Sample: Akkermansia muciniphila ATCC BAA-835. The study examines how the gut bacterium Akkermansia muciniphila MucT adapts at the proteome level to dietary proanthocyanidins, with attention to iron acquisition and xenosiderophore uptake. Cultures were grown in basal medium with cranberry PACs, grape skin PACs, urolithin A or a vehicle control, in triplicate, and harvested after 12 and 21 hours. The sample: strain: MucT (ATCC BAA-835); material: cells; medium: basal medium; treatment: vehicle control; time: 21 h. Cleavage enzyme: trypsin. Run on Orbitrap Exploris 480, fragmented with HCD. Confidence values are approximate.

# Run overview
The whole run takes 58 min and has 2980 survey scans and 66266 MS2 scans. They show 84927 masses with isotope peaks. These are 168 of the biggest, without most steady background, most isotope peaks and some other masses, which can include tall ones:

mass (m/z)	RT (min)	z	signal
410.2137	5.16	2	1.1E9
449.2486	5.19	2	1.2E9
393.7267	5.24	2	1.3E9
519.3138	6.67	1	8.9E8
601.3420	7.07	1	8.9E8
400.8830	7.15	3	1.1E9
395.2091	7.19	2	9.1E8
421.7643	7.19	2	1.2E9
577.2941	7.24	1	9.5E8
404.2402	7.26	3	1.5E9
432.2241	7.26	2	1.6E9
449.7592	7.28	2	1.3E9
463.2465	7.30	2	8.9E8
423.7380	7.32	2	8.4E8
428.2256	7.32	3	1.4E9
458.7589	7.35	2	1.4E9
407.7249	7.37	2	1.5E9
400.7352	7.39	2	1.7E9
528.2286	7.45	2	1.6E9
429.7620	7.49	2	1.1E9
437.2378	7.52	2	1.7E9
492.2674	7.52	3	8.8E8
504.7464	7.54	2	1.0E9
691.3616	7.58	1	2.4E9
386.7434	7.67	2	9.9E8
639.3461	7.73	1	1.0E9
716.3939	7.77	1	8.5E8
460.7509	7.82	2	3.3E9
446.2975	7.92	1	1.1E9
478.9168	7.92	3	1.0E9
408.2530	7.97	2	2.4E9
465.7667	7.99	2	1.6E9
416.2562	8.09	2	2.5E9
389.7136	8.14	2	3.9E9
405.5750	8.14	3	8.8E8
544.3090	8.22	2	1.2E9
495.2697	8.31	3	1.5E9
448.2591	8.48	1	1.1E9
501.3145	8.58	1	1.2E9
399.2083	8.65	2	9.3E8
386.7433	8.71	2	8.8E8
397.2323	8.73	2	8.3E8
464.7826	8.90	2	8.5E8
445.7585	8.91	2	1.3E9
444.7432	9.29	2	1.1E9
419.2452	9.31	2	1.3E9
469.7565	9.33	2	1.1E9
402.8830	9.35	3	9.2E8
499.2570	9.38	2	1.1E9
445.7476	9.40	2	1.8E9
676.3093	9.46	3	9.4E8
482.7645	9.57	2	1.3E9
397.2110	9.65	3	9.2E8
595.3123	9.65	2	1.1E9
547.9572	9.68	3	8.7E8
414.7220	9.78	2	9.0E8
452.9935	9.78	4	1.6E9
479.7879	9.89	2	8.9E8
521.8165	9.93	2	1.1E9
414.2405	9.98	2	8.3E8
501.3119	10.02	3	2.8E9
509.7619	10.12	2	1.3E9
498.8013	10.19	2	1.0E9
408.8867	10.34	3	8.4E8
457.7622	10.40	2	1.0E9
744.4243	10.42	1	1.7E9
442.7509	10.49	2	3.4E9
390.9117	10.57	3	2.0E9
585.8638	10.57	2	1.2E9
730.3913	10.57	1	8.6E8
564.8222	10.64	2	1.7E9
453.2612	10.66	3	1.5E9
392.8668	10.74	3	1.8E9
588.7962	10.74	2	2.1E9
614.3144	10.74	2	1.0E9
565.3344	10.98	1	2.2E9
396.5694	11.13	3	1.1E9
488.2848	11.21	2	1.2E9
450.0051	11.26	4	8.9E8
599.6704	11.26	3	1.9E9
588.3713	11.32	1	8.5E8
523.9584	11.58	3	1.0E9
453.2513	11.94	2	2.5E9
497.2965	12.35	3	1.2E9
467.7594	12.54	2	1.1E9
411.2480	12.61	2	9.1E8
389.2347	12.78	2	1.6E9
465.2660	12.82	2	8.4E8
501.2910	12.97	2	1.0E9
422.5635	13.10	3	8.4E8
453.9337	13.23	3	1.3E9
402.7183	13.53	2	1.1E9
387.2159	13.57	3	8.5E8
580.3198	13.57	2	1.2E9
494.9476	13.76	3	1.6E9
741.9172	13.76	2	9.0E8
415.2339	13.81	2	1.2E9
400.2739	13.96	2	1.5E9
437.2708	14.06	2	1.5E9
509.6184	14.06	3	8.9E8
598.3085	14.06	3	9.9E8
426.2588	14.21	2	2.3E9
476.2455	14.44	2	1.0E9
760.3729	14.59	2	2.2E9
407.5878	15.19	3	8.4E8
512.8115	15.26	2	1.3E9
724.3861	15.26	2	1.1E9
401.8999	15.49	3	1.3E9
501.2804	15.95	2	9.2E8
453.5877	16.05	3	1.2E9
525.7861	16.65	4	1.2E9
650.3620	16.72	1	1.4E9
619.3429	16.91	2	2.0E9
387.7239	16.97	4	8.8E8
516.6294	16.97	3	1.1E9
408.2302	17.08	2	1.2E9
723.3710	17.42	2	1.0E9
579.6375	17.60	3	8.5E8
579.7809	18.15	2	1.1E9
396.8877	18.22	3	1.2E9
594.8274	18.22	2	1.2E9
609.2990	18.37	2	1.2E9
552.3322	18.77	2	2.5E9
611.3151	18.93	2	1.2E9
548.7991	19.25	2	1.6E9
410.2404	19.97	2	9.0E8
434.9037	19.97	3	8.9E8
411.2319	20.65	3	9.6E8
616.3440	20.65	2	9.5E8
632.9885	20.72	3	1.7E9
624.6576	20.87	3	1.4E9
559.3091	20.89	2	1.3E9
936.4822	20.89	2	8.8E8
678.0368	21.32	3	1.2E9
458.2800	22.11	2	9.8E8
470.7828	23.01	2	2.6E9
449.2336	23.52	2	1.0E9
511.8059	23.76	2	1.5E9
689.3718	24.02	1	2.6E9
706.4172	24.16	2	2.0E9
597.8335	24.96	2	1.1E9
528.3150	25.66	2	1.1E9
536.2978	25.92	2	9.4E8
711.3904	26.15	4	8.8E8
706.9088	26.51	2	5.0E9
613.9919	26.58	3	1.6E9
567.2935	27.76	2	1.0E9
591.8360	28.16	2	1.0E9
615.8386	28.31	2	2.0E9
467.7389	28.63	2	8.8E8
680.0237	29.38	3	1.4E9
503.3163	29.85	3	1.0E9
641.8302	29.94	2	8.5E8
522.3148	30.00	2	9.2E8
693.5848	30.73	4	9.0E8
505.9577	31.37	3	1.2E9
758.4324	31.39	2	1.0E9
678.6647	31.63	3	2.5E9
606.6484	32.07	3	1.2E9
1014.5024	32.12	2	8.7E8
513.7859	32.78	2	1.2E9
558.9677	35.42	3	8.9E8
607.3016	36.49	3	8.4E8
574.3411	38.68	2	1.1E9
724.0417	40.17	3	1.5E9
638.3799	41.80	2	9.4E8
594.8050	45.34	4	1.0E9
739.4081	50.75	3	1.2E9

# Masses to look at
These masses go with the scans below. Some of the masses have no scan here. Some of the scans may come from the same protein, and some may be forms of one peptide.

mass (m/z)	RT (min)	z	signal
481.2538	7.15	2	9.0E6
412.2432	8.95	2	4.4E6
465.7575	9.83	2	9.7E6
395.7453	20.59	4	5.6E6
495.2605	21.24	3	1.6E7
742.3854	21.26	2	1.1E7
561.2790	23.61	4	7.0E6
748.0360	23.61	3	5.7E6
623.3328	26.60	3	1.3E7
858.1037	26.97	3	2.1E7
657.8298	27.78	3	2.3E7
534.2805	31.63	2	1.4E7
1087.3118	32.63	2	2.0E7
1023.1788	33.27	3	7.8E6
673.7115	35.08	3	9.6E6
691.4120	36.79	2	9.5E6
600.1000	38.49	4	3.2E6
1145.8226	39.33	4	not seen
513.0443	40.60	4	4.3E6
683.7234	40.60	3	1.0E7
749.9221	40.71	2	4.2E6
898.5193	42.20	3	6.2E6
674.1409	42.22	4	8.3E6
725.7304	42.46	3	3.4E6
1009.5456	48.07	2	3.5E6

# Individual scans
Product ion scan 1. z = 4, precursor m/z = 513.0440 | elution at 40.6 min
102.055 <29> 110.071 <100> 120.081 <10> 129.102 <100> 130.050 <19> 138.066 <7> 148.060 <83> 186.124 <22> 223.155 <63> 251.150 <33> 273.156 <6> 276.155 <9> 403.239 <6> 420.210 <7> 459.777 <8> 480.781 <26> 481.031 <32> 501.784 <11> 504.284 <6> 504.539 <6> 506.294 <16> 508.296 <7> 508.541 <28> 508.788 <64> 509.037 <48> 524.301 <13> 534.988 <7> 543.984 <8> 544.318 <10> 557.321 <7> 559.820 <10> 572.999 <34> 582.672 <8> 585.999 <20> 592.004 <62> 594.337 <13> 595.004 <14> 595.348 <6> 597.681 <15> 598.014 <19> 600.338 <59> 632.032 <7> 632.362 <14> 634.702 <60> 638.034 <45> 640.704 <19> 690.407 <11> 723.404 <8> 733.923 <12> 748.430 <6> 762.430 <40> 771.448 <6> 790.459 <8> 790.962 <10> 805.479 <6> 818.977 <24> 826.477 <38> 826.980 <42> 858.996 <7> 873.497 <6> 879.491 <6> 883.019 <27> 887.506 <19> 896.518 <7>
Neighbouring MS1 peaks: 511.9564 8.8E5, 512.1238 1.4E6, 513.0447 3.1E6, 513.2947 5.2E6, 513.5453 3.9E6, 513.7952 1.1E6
Peptide matches:
  HIAVREVLEALREISGKE	99%
Source protein: Lipid A biosynthesis acyltransferase (CXT95_04095, A0AAX0WKJ9)
Peak annotations: 102.055: Imm-E; 110.071: Imm-H; 130.050: y(1)-18; 148.060: y(1); 186.124: int. GK; 223.155: a(2); 251.150: b(2); 273.156: int. SGK; 276.155: y(2); 403.239: b(7)^2; 420.210: y(4); 459.777: b(8)^2; 501.784: y(9)^2; 506.294: b(13)^3; 508.541: prec-18^4; 508.788: prec-17^4; 509.037: prec-17^4+i; 524.301: b(9)^2; 543.984: b(14)^3; 544.318: b(14)^3+i; 559.820: b(10)^2; 572.999: b(15)^3; 592.004: b(16)^3; 600.338: y(16)^3; 634.702: b(17)^3; 638.034: y(17)^3; 805.479: b(7); 858.996: b(15)^2; 887.506: b(16)^2

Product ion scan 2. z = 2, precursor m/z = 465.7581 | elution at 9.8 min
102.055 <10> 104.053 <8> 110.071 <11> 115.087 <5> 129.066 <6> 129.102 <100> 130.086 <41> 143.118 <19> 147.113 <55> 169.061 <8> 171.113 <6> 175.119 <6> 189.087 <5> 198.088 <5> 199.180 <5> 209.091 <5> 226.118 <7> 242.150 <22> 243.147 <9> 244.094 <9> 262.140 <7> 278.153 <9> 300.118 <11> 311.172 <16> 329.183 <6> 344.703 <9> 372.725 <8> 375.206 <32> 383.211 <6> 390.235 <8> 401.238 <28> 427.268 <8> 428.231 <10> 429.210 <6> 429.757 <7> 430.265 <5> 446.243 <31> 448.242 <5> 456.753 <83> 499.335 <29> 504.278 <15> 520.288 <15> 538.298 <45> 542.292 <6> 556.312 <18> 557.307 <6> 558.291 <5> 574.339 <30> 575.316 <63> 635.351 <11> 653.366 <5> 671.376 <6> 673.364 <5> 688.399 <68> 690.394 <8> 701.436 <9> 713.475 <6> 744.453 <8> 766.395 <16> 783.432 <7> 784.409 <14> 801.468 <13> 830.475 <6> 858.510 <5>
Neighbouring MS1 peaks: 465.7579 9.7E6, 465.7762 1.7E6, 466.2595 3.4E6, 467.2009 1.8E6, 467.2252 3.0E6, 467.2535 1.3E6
Peptide matches:
  EGGIKAPMK	99%
Source protein: Lipid A biosynthesis acyltransferase (CXT95_04095, A0AAX0WKJ9)
Peak annotations: 102.055: a(1); 104.053: Imm-M; 129.102: y(1)-18; 130.086: y(1)-17; 143.118: int. GI-28; 147.113: y(1); 169.061: b(2)-18; 171.113: int. GI; 244.094: b(3); 278.153: y(2); 372.725: y(7)^2; 375.206: y(3); 401.238: y(8)^2; 428.231: y(4)-18; 429.210: y(4)-17; 446.243: y(4); 456.753: prec-18^2; 538.298: b(6)-18; 556.312: b(6); 557.307: y(5)-17; 574.339: y(5); 635.351: b(7)-18; 653.366: b(7); 744.453: y(7); 766.395: b(8)-18; 784.409: b(8); 801.468: y(8)

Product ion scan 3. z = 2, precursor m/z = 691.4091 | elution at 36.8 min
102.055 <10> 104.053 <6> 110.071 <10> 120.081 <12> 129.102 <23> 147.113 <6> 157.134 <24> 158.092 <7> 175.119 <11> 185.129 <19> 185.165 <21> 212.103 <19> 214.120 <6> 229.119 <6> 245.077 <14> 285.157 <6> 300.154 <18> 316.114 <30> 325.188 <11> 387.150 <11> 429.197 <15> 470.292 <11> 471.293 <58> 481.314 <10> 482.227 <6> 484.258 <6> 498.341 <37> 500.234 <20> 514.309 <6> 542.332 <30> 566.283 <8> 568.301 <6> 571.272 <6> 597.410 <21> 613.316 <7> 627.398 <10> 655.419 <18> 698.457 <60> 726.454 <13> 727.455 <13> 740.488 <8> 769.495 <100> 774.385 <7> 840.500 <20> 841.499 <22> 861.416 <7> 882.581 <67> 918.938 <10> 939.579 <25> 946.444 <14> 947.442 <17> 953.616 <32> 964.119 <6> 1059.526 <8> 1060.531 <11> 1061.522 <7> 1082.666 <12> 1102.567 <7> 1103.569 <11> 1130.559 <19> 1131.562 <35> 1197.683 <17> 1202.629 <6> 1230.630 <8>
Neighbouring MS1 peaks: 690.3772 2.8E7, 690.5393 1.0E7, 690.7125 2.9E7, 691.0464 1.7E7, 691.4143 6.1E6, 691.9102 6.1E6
Peptide matches:
  ALDEALATVPLIR	99%
Source protein: Lipid A biosynthesis acyltransferase (CXT95_04095, A0AAX0WKJ9)
Peak annotations: 102.055: Imm-E; 157.134: a(2); 158.092: y(1)-17; 175.119: y(1); 185.129: b(2); 229.119: int. LD; 245.077: int. DE; 300.154: b(3); 316.114: int. DEA; 429.197: b(4); 481.314: y(4)-17; 482.227: b(5)-18; 498.341: y(4); 500.234: b(5); 597.410: y(5); 613.316: b(6); 698.457: y(6); 769.495: y(7); 882.581: y(8); 953.616: y(9); 1082.666: y(10); 1197.683: y(11)
Likely co-fragmented peptide: GNDQVRFELAVNALAPNIK (3+, m/z 690.38): 147.113: y(1); 471.293: y(4); 542.332: y(5); 655.419: y(6); 726.454: y(7); 840.500: y(8); 946.444: b(8); 1059.526: b(9); 1130.559: b(10)

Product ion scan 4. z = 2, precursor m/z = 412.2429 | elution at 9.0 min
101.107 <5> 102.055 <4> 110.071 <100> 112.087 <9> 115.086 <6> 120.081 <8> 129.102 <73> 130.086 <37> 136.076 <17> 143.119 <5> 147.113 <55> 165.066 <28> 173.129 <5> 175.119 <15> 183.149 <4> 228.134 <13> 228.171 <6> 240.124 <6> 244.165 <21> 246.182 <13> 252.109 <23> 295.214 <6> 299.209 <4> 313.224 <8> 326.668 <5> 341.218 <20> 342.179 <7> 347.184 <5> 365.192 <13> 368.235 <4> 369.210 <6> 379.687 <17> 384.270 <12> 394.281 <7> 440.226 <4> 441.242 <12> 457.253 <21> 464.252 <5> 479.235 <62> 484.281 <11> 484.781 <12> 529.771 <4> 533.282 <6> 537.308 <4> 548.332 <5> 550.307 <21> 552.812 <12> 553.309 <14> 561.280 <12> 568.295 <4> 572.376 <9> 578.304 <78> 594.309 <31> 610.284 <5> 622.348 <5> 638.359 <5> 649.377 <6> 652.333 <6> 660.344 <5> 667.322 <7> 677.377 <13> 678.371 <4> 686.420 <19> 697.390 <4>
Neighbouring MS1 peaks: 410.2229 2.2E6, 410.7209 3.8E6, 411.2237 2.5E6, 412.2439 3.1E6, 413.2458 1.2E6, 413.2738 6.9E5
Peptide matches:
  HNLNVVK	99%
Source protein: Alanine racemase (Amuc_2011, B2UP50)
Peak annotations: 101.107: Imm-K; 110.071: Imm-H; 129.102: y(1)-18; 130.086: y(1)-17; 147.113: y(1); 228.134: int. NL; 228.171: y(2)-18; 240.124: b(4)^2; 246.182: y(2); 252.109: b(2); 342.179: int. NLN; 347.184: b(3)-18; 365.192: b(3); 441.242: int. NLNV; 479.235: b(4); 550.307: a(5); 561.280: b(5)-17; 572.376: y(5); 578.304: b(5); 649.377: a(6); 660.344: b(6)-17; 677.377: b(6); 686.420: y(6)

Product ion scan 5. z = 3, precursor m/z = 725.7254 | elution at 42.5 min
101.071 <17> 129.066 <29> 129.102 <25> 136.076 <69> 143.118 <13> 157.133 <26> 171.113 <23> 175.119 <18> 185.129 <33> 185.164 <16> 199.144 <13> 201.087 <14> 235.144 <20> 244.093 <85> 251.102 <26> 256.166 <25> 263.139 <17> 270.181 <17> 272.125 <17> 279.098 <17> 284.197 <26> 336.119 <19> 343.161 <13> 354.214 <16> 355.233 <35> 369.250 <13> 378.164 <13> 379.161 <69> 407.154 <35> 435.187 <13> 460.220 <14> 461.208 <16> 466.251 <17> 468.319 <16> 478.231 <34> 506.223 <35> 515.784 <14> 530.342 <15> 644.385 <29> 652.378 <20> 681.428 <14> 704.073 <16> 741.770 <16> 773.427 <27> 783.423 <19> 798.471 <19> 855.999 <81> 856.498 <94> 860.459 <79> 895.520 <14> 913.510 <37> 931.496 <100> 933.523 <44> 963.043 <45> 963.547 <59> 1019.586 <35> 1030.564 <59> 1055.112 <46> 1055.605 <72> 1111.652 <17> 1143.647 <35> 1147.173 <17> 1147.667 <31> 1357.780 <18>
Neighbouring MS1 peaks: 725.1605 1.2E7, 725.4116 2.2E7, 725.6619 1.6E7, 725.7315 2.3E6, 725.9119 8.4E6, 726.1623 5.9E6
Peptide matches:
  AEALMLSESPVIPLYWAKR with an M+1 precursor	45%
Source protein: 4-phytase (Amuc_0145, B2ULU5), if the peptide is right
Peak annotations: 136.076: Imm-Y; 175.119: y(1); 201.087: b(2); 272.125: b(3); 773.427: y(13)^2; 933.523: y(7)

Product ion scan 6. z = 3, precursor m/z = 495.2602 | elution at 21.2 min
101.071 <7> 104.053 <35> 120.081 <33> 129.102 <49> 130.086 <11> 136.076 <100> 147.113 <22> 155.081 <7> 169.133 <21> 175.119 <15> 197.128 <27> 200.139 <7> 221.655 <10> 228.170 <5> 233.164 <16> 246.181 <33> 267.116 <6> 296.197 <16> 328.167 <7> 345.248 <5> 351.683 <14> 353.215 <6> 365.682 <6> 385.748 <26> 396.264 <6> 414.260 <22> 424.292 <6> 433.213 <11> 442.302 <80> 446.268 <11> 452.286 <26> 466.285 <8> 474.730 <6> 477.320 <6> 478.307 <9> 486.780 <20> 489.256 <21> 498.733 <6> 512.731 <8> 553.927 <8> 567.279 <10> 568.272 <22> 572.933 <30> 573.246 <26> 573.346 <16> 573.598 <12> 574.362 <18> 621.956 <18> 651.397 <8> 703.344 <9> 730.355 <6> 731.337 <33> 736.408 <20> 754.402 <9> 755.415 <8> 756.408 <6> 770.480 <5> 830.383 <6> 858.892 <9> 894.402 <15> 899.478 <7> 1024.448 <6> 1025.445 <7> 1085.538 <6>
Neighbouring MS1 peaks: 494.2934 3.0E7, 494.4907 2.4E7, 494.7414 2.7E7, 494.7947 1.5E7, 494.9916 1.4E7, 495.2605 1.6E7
Peptide matches:
  QAAKGEYYMPVVK	99%
Source protein: Alanine racemase (Amuc_2011, B2UP50)
Peak annotations: 101.071: a(1); 104.053: Imm-M; 129.102: y(1)-18; 130.086: y(1)-17; 136.076: Imm-Y; 147.113: y(1); 169.133: int. PV-28; 197.128: int. PV; 200.139: int. AK; 221.655: y(4)^2; 228.170: y(2)-18; 246.181: y(2); 296.197: int. PVV; 328.167: int. MPV; 345.248: y(3); 365.682: b(7)-18^2; 424.292: y(4)-18; 442.302: y(4); 489.256: prec-18^3; 512.731: b(9)-18^2; 567.279: b(6)-18; 568.272: b(6)-17; 573.346: y(5); 730.355: b(7)-18; 731.337: b(7)-17; 736.408: y(6); 894.402: b(8)-17; 899.478: y(7); 1024.448: b(9)-18; 1025.445: b(9)-17; 1085.538: y(9)

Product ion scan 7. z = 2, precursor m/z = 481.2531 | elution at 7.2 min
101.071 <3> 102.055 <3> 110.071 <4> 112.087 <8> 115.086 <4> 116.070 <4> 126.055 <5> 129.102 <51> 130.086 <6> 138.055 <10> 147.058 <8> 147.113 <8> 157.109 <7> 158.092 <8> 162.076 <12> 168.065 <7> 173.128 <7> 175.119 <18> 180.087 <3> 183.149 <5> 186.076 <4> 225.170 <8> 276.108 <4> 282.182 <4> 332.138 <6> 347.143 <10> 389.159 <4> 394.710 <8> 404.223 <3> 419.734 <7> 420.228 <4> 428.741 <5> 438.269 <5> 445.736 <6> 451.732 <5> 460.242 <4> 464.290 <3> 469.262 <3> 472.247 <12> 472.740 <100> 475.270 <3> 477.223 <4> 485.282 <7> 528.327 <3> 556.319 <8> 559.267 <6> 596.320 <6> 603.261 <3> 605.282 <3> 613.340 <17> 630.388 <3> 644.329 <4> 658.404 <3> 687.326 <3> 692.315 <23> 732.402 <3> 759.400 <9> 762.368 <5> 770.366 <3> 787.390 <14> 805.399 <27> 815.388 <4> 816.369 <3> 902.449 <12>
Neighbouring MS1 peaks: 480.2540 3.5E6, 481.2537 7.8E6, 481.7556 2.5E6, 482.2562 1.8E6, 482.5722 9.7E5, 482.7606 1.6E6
Peptide matches:
  RISQAGC(pam)R	90%
Source protein: Alanine racemase (Amuc_2011, B2UP50)
Peak annotations: 101.071: Imm-Q; 112.087: Imm-R-17; 157.109: y(1)-18; 158.092: y(1)-17; 175.119: y(1); 332.138: y(2)-17; 389.159: y(3)-17; 472.247: prec-18^2; 472.740: prec-17^2; 477.223: y(4); 485.282: b(4); 528.327: a(5); 556.319: b(5); 596.320: b(6)-17; 605.282: y(5); 613.340: b(6); 692.315: y(6); 770.366: b(7)-17; 787.390: b(7); 805.399: y(7)

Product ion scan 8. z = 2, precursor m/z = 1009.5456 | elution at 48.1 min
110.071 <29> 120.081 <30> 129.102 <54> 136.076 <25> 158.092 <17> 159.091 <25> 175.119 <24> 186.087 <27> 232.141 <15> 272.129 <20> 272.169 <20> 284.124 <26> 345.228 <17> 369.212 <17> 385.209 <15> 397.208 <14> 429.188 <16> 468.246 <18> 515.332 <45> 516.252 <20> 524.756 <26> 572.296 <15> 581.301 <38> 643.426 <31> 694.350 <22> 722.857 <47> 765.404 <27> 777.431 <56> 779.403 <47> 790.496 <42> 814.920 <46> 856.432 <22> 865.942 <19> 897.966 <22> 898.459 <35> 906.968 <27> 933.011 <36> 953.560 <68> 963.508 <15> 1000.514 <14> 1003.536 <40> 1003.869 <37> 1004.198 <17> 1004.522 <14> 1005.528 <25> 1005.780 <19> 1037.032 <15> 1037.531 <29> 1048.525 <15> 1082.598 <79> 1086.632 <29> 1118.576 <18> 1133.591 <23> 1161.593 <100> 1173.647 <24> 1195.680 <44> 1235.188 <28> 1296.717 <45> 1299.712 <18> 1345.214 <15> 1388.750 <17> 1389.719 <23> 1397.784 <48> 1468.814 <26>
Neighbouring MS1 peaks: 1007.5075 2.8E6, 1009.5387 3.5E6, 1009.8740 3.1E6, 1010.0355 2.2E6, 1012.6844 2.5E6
Peptide matches:
  AEALMLSESPVIPLYWAK	90%
Source protein: 4-phytase (Amuc_0145, B2ULU5)
Peak annotations: 129.102: y(1)-18; 136.076: Imm-Y; 159.091: Imm-W; 272.129: b(3); 385.209: b(4); 516.252: b(5); 777.431: y(6); 1000.514: prec-18^2; 1086.632: y(9); 1173.647: y(10); 1389.719: y(12)

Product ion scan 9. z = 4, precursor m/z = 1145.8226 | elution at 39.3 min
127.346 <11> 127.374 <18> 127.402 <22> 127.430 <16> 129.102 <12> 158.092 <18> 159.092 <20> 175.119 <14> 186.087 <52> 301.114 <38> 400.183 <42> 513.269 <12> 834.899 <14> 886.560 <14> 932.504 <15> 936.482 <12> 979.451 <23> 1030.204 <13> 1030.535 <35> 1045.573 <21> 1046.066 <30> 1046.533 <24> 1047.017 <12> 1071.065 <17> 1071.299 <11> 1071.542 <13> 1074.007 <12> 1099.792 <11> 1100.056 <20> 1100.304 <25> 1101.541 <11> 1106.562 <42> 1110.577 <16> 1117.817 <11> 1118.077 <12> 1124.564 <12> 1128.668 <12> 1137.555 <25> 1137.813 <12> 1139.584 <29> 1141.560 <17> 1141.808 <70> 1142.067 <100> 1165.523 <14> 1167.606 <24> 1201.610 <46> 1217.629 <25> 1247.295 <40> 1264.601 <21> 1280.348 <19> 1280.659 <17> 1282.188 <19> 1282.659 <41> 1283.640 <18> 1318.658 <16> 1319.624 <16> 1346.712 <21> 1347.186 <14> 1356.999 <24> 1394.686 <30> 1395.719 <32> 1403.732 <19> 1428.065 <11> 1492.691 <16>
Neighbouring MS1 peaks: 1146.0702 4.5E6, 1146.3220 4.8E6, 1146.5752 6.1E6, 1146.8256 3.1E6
Peptide matches: no reliable match

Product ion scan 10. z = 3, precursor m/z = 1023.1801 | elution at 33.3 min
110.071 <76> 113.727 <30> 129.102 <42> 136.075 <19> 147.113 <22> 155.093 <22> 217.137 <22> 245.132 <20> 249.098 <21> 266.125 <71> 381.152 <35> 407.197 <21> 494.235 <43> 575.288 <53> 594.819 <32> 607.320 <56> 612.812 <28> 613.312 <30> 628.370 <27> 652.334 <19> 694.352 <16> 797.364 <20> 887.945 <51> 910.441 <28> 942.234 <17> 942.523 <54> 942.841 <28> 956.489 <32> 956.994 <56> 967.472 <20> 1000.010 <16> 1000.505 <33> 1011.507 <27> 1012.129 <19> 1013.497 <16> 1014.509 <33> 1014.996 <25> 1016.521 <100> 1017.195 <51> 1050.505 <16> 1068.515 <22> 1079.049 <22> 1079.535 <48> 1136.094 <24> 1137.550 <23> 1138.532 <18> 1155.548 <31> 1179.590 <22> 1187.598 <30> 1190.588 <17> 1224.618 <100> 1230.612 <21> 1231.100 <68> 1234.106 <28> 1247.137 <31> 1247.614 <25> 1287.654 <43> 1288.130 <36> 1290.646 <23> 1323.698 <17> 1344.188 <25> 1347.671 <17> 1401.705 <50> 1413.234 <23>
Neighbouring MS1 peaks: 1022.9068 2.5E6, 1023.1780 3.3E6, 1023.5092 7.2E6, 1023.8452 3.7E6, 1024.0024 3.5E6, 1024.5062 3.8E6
Peptide matches: not identified

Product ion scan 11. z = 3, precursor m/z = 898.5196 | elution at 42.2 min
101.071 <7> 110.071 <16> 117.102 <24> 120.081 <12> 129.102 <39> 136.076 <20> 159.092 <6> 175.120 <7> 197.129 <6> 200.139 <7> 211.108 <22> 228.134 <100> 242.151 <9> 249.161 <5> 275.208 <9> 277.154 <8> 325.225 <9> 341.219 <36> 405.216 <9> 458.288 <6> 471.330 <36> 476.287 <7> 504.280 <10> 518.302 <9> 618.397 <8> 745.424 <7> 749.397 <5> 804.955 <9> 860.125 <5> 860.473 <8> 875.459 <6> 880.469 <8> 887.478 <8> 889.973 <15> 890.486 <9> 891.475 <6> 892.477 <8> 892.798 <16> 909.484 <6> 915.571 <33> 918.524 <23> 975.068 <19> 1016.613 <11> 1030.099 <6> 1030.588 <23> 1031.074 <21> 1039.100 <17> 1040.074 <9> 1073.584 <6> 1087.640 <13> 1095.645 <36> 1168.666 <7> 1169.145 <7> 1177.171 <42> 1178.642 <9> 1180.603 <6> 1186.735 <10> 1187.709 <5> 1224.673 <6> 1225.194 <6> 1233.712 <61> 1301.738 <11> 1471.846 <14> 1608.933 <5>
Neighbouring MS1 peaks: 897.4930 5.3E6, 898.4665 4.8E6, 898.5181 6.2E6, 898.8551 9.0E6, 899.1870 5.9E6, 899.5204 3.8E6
Peptide matches:
  VQLYLQLGGLHGLDVATPSLFPVKK	99%
Source protein: Lipid A biosynthesis acyltransferase (CXT95_04095, A0AAX0WKJ9)
Peak annotations: 101.071: Imm-Q; 110.071: Imm-H; 120.081: Imm-F; 129.102: y(1)-18; 136.076: Imm-Y; 197.129: int. PV; 200.139: a(2); 211.108: b(2)-17; 228.134: b(2); 242.151: int. QL; 249.161: int. LY-28; 275.208: y(2); 277.154: int. LY; 325.225: int. PVK; 341.219: b(3); 405.216: int. QLY; 458.288: y(8)^2; 471.330: y(4); 476.287: a(4); 504.280: b(4); 618.397: y(5); 745.424: b(6); 804.955: y(15)^2; 915.571: y(8); 918.524: y(18)^2; 975.068: y(19)^2; 1016.613: y(9); 1030.099: y(20)-18^2; 1030.588: y(20)-17^2; 1039.100: y(20)^2; 1087.640: y(10); 1095.645: y(21)^2; 1168.666: y(22)-17^2; 1177.171: y(22)^2; 1186.735: y(11); 1225.194: y(23)-17^2; 1233.712: y(23)^2; 1301.738: y(12); 1471.846: y(14); 1608.933: y(15)

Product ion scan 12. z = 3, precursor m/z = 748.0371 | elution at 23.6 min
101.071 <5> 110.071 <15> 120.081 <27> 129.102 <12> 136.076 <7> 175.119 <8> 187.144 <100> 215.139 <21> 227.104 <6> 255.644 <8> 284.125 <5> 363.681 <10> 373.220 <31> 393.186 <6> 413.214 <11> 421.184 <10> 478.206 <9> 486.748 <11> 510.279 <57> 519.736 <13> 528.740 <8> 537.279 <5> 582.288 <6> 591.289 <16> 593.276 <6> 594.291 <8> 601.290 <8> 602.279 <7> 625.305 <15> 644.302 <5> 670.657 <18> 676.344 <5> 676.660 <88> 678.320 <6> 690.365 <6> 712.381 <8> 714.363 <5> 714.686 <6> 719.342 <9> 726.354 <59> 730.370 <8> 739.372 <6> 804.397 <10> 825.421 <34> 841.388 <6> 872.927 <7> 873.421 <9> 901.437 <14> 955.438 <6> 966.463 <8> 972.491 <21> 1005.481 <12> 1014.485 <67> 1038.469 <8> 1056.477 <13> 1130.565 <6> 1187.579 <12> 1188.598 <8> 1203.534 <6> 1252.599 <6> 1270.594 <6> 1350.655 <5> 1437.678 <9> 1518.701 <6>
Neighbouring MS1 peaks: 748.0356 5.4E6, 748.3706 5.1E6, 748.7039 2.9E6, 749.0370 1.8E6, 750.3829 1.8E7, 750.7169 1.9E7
Peptide matches:
  TLPEGHGISYGGTFVTDHPTR	99%
Source protein: Alanine racemase (Amuc_2011, B2UP50)
Peak annotations: 110.071: Imm-H; 120.081: Imm-F; 136.076: Imm-Y; 175.119: y(1); 187.144: a(2); 215.139: b(2); 227.104: int. PE; 255.644: y(4)^2; 284.125: int. PEG; 363.681: y(6)^2; 373.220: y(3); 413.214: y(7)^2; 421.184: int. PEGH; 478.206: int. PEGHG; 486.748: y(8)^2; 510.279: y(4); 591.289: int. PEGHGI; 594.291: y(11)^2; 625.305: y(5); 676.660: y(19)^3; 719.342: y(13)^2; 726.354: y(6); 804.397: y(15)^2; 825.421: y(7); 872.927: y(16)^2; 873.421: y(16)^2+i; 901.437: y(17)^2; 972.491: y(8); 1005.481: y(19)-18^2; 1014.485: y(19)^2; 1130.565: y(10); 1187.579: y(11); 1252.599: b(13)-18; 1350.655: y(12); 1437.678: y(13)

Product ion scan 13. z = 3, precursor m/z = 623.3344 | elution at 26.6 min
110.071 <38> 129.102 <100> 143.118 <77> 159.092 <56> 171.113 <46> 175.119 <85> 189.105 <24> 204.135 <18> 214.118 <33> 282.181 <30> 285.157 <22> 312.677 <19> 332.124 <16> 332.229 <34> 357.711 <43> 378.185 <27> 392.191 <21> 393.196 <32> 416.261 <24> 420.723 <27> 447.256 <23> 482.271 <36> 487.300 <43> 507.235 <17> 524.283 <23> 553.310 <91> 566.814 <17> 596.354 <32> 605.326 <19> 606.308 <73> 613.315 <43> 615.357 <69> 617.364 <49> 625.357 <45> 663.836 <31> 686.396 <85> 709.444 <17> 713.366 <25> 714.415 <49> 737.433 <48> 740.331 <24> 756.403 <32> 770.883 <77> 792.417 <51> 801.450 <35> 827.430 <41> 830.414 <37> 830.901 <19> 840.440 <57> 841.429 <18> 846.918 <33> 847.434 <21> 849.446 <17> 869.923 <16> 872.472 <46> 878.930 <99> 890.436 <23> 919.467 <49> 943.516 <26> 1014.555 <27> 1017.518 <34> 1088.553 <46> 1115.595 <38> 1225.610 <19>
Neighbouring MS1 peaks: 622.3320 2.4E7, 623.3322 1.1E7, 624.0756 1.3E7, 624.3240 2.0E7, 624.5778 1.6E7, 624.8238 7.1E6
Peptide matches:
  AVNPENKTAAWAQALQR	99%
Source protein: Molybdopterin oxidoreductase, iron-sulfur binding subunit (Amuc_1214, B2URF4)
Peak annotations: 143.118: a(2); 159.092: Imm-W; 171.113: b(2); 175.119: y(1); 285.157: b(3); 416.261: y(3); 487.300: y(4); 615.357: y(5); 686.396: y(6); 792.417: y(14)^2; 840.440: y(15)-18^2; 847.434: b(16)^2; 849.446: y(15)^2; 872.472: y(7); 943.516: y(8); 1014.555: y(9); 1115.595: y(10)
Likely co-fragmented peptide: LRPDAAICIDVTHATDSPGLDKGK (4+, m/z 624.08): 204.135: y(2); 332.229: y(3); 447.256: y(4); 482.271: b(4); 553.310: b(5); 617.364: y(6); 714.415: y(7); 737.433: b(7); 801.450: y(8); 1017.518: y(10); 1088.553: y(11); 1225.610: y(12)

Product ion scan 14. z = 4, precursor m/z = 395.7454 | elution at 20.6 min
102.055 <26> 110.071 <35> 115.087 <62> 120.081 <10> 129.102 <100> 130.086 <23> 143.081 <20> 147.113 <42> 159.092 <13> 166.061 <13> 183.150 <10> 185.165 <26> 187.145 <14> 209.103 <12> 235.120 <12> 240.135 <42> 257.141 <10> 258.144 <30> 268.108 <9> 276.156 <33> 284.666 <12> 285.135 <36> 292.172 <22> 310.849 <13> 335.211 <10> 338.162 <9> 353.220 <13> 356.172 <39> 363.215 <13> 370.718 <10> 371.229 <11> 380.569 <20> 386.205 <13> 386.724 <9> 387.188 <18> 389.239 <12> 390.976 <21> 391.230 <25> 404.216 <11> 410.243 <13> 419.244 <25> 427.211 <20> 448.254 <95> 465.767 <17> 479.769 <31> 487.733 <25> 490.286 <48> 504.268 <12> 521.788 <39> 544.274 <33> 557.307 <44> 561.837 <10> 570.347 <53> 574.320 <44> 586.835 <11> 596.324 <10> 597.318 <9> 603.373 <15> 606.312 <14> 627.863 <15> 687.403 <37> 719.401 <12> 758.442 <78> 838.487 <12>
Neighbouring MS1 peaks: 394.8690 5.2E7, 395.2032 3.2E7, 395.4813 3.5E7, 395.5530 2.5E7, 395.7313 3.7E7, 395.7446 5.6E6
Peptide matches:
  IVLDPALRGKELQK	60%
Source protein: Lipid A biosynthesis acyltransferase (CXT95_04095, A0AAX0WKJ9), if the peptide is right
Peak annotations: 102.055: Imm-E; 129.102: y(1)-18; 130.086: y(1)-17; 147.113: y(1); 185.165: a(2); 258.144: y(2)-17; 371.229: y(3)-17; 380.569: y(10)^3; 561.837: y(10)-17^2; 570.347: y(10)^2; 627.863: y(11)^2
Likely co-fragmented peptide: AAFHALGLQEK (3+, m/z 395.55): 143.081: b(2); 276.156: y(2); 404.216: y(3); 427.211: b(4); 574.320: y(5); 687.403: y(6); 758.442: y(7)

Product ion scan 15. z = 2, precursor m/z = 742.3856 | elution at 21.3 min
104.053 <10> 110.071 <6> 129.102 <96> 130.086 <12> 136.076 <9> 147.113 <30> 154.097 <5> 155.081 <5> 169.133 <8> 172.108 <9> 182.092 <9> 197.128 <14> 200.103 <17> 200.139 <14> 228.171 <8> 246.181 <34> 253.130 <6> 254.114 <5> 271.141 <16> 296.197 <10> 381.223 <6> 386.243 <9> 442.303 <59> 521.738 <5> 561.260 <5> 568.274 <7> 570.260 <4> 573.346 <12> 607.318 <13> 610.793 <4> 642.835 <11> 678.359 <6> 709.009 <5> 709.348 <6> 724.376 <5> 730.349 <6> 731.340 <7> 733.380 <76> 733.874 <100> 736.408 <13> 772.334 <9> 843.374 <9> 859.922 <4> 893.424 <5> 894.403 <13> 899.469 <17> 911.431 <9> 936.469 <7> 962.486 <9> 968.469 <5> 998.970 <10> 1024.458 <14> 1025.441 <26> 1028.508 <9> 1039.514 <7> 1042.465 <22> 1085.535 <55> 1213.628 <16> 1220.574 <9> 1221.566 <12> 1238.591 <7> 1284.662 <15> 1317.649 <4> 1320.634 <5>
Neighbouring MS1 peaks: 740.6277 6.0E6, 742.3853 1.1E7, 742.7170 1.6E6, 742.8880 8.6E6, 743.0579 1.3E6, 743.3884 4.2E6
The same neutral mass as scan 6, in a different charge state and at about the same time. Shared peaks include scan 6's y(1), y(2), y(4), y(5), y(6), y(7) and y(9).
Peptide matches:
  QAAKGEYYMPVVK	99%
Source protein: Alanine racemase (Amuc_2011, B2UP50)
Peak annotations: 104.053: Imm-M; 129.102: y(1)-18; 130.086: y(1)-17; 136.076: Imm-Y; 147.113: y(1); 169.133: int. PV-28; 172.108: a(2); 182.092: b(2)-18; 197.128: int. PV; 200.103: b(2); 200.139: int. AK; 228.171: y(2)-18; 246.181: y(2); 253.130: b(3)-18; 254.114: b(3)-17; 271.141: b(3); 296.197: int. PVV; 381.223: b(4)-18; 442.303: y(4); 521.738: b(9)^2; 561.260: b(10)-18^2; 568.274: b(6)-17; 570.260: b(10)^2; 573.346: y(5); 607.318: y(10)^2; 610.793: b(11)-18^2; 642.835: y(11)^2; 678.359: y(12)^2; 730.349: b(7)-18; 731.340: b(7)-17; 733.380: prec-18^2; 733.874: prec-17^2; 736.408: y(6); 893.424: b(8)-18; 894.403: b(8)-17; 899.469: y(7); 911.431: b(8); 1024.458: b(9)-18; 1025.441: b(9)-17; 1028.508: y(8); 1042.465: b(9); 1085.535: y(9); 1213.628: y(10); 1220.574: b(11)-18; 1221.566: b(11)-17; 1238.591: b(11); 1284.662: y(11); 1320.634: b(12)-17

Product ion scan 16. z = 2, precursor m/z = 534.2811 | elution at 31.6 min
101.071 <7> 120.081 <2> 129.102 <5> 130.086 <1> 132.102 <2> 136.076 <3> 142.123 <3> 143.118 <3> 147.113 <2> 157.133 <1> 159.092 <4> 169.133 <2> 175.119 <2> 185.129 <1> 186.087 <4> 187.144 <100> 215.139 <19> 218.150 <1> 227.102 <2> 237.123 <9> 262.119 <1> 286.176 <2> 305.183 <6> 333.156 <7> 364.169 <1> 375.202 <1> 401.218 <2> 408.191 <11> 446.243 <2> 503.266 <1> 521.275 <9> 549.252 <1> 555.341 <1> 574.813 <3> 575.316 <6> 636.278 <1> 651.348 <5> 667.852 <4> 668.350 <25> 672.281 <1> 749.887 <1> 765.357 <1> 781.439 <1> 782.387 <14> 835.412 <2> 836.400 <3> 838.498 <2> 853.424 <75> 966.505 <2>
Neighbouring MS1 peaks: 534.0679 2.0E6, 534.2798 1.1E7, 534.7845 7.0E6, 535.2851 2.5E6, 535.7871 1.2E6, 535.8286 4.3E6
Peptide matches:
  TIANFLCSAK	99%
Source protein: Lipid A biosynthesis acyltransferase (CXT95_04095, A0AAX0WKJ9)
Peak annotations: 120.081: Imm-F; 129.102: y(1)-18; 130.086: y(1)-17; 147.113: y(1); 157.133: int. IA-28; 185.129: int. IA; 186.087: int. AN; 187.144: a(2); 215.139: b(2); 218.150: y(2); 262.119: int. NF; 286.176: b(3); 305.183: y(3); 333.156: int. ANF; 364.169: int. FLC; 375.202: int. NFL; 408.191: y(4); 446.243: int. IANF; 503.266: y(5)-18; 521.275: y(5); 668.350: y(6); 765.357: y(7)-17; 782.387: y(7); 835.412: y(8)-18; 836.400: y(8)-17; 853.424: y(8); 966.505: y(9)

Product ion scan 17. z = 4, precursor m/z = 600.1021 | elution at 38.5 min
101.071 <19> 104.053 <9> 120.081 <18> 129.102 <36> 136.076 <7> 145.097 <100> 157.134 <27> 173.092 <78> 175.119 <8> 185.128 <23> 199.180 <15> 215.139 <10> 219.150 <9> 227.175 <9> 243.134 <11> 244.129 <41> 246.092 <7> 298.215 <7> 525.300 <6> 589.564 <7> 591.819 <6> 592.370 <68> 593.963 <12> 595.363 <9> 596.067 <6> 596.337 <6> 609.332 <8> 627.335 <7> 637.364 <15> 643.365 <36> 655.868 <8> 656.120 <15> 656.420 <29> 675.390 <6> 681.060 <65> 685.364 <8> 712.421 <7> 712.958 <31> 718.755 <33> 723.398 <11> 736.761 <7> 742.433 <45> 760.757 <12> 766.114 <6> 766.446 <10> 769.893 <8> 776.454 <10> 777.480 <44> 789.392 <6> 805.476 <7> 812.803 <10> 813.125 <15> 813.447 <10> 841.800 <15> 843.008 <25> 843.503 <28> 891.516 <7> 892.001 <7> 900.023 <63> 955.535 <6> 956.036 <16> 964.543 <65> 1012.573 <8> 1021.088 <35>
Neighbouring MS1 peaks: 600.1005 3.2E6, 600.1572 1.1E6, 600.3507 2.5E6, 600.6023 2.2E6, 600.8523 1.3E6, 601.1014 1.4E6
Peptide matches:
  TAALLENMELKPYRILVAVPR	90%
Source protein: Lipid A biosynthesis acyltransferase (CXT95_04095, A0AAX0WKJ9)
Peak annotations: 104.053: Imm-M; 136.076: Imm-Y; 145.097: a(2); 157.134: int. AL-28; 173.092: b(2); 175.119: y(1); 185.128: int. AL; 199.180: int. LL-28; 215.139: int. LE-28; 227.175: int. LL; 243.134: int. LE; 244.129: b(3); 246.092: int. NM; 298.215: int. ALL; 592.370: y(10)^2; 643.365: y(16)^3; 656.420: y(11)^2; 681.060: y(17)^3; 712.958: y(12)^2; 718.755: y(18)^3; 742.433: y(19)^3; 766.114: y(20)^3; 766.446: y(20)^3+i; 777.480: y(13)^2; 843.008: y(14)^2; 843.503: y(14)^2+i; 891.516: y(15)-17^2; 900.023: y(15)^2; 955.535: y(16)-18^2; 956.036: y(16)-17^2; 964.543: y(16)^2; 1012.573: y(17)-17^2; 1021.088: y(17)^2

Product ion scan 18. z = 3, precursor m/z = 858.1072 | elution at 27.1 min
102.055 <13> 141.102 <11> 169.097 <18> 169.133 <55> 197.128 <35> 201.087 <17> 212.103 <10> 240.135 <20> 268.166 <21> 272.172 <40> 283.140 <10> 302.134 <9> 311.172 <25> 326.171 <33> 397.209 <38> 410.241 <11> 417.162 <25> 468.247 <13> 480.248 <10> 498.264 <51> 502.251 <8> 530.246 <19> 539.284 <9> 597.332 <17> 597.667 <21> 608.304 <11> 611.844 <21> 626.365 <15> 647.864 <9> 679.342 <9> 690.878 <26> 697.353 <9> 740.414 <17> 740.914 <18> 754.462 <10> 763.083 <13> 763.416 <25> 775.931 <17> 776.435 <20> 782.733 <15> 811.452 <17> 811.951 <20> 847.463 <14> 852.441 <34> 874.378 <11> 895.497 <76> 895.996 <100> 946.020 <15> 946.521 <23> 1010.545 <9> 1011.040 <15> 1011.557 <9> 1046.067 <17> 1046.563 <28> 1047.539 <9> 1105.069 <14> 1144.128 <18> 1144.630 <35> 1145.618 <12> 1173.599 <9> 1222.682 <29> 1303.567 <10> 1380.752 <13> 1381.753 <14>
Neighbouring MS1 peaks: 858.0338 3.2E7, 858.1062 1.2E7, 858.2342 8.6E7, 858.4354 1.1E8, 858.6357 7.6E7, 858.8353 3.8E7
Peptide matches: unassigned

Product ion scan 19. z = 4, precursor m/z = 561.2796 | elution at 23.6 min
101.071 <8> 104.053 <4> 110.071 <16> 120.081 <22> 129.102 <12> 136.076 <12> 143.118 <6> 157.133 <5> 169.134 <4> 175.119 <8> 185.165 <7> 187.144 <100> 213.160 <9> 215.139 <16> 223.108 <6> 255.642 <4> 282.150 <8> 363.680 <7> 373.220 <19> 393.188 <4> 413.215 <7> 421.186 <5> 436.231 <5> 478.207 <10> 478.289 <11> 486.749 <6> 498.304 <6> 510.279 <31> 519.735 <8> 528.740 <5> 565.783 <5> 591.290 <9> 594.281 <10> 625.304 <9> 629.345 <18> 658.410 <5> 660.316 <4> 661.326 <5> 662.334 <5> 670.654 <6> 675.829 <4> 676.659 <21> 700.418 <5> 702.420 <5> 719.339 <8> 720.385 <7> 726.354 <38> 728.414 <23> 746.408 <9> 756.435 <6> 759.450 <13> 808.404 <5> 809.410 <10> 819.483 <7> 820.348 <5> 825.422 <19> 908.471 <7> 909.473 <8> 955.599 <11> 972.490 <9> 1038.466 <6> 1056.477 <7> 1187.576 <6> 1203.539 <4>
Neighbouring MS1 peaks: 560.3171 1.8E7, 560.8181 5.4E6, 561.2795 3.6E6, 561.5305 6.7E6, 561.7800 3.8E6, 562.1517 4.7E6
The same neutral mass as scan 12, in a different charge state and at about the same time. Recurring here: that scan's y(6)^2, y(7), y(7)^2, y(8), y(8)^2, y(11), y(13)^2 and y(19)^3.
Peptide matches:
  TLPEGHGISYGGTFVTDHPTR	99%
Source protein: Alanine racemase (Amuc_2011, B2UP50)
Peak annotations: 110.071: Imm-H; 120.081: Imm-F; 136.076: Imm-Y; 175.119: y(1); 187.144: a(2); 215.139: b(2); 255.642: y(4)^2; 363.680: y(6)^2; 373.220: y(3); 413.215: y(7)^2; 421.186: int. PEGH; 478.207: int. PEGHG; 486.749: y(8)^2; 510.279: y(4); 565.783: y(10)^2; 591.290: int. PEGHGI; 625.304: y(5); 675.829: y(12)^2; 676.659: y(19)^3; 719.339: y(13)^2; 726.354: y(6); 825.422: y(7); 972.490: y(8); 1187.576: y(11)

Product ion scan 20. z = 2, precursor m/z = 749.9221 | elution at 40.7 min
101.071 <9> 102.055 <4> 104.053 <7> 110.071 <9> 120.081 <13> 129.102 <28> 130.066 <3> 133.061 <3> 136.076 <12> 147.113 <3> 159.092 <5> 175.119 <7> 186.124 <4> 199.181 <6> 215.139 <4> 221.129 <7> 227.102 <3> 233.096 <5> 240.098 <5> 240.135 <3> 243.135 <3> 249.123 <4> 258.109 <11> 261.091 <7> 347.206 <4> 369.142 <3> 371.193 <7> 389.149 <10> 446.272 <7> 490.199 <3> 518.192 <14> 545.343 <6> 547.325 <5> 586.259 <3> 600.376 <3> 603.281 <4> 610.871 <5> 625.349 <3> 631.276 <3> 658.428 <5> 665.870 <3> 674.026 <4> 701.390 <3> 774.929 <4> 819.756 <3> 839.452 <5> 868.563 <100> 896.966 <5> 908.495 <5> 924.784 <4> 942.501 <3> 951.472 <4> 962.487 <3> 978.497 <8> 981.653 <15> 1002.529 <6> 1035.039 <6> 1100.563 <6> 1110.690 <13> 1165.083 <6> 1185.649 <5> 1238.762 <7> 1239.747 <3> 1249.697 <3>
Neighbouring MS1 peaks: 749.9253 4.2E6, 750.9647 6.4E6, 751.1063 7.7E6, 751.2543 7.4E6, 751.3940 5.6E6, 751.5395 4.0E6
Peptide matches: unknown

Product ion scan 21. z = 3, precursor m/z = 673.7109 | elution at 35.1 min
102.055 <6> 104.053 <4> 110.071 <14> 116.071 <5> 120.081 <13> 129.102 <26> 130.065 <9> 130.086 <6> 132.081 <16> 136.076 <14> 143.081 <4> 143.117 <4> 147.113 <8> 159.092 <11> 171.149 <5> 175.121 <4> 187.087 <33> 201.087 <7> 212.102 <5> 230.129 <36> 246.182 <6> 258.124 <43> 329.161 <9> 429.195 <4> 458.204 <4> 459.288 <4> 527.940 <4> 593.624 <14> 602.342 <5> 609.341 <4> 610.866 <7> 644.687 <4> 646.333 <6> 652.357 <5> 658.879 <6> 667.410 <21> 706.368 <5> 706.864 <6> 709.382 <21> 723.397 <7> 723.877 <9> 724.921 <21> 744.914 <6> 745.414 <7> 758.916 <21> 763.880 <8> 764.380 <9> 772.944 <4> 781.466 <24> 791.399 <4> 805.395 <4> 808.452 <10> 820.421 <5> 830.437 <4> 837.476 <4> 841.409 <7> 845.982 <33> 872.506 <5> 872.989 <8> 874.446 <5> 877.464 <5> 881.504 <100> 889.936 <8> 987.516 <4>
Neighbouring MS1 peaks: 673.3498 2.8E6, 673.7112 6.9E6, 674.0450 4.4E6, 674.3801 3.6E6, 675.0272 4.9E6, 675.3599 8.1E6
Peptide matches:
  AWAEIDLGAIRHNLNVVK	99%
Source protein: Alanine racemase (Amuc_2011, B2UP50)
Peak annotations: 102.055: Imm-E; 110.071: Imm-H; 129.102: y(1)-18; 130.086: y(1)-17; 147.113: y(1); 159.092: Imm-W; 201.087: int. AE; 230.129: a(2); 246.182: y(2); 258.124: b(2); 329.161: b(3); 429.195: int. AEID; 458.204: b(4); 459.288: y(4); 610.866: y(11)^2; 667.410: y(12)^2; 724.921: y(13)^2; 772.944: y(14)-17^2; 781.466: y(14)^2; 837.476: y(15)-17^2; 845.982: y(15)^2; 872.989: y(16)-17^2; 881.504: y(16)^2

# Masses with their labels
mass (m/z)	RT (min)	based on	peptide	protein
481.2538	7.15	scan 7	RISQAGC(pam)R	Alanine racemase (B2UP50)
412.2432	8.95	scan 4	HNLNVVK	Alanine racemase (B2UP50)
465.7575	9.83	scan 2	EGGIKAPMK	Lipid A biosynthesis acyltransferase (A0AAX0WKJ9)
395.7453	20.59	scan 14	IVLDPALRGKELQK (uncertain)	Lipid A biosynthesis acyltransferase (A0AAX0WKJ9), if the peptide is right
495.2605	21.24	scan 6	QAAKGEYYMPVVK	Alanine racemase (B2UP50)
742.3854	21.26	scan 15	QAAKGEYYMPVVK	Alanine racemase (B2UP50)
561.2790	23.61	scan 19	TLPEGHGISYGGTFVTDHPTR	Alanine racemase (B2UP50)
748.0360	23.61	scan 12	TLPEGHGISYGGTFVTDHPTR	Alanine racemase (B2UP50)
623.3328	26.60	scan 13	AVNPENKTAAWAQALQR	Molybdopterin oxidoreductase, iron-sulfur binding subunit (B2URF4)
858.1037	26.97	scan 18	unlabelled	-
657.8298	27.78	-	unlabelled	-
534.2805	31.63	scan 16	TIANFLCSAK	Lipid A biosynthesis acyltransferase (A0AAX0WKJ9)
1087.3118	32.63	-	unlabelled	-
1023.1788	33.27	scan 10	unlabelled	-
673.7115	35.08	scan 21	AWAEIDLGAIRHNLNVVK	Alanine racemase (B2UP50)
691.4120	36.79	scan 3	ALDEALATVPLIR	Lipid A biosynthesis acyltransferase (A0AAX0WKJ9)
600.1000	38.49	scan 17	TAALLENMELKPYRILVAVPR	Lipid A biosynthesis acyltransferase (A0AAX0WKJ9)
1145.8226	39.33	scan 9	unlabelled	-
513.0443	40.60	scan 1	HIAVREVLEALREISGKE	Lipid A biosynthesis acyltransferase (A0AAX0WKJ9)
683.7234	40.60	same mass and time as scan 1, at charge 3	HIAVREVLEALREISGKE	Lipid A biosynthesis acyltransferase (A0AAX0WKJ9)
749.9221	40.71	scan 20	unlabelled	-
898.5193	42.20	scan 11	VQLYLQLGGLHGLDVATPSLFPVKK	Lipid A biosynthesis acyltransferase (A0AAX0WKJ9)
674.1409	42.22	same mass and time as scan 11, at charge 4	VQLYLQLGGLHGLDVATPSLFPVKK	Lipid A biosynthesis acyltransferase (A0AAX0WKJ9)
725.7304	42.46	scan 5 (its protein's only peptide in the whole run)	AEALMLSESPVIPLYWAKR with an M+1 precursor (only a guess)	4-phytase (B2ULU5), if the peptide is right (rests on one peptide)
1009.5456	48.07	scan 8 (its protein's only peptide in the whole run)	AEALMLSESPVIPLYWAK	4-phytase (B2ULU5) (rests on one peptide)

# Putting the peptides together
- Scans 1, 2, 3, 11, 16 and 17: 6 peptides of Lipid A biosynthesis acyltransferase (CXT95_04095, A0AAX0WKJ9). These scans cover residues 91-100, 188-196, 314-347, 457-481 and 624-641 of its 641 residues. Scan 14 may belong here too.
- Scans 4, 6, 7, 12, 15, 19 and 21: 5 peptides of Alanine racemase (Amuc_2011, B2UP50). These scans cover residues 9-39, 72-79 and 254-274 of its 368 residues.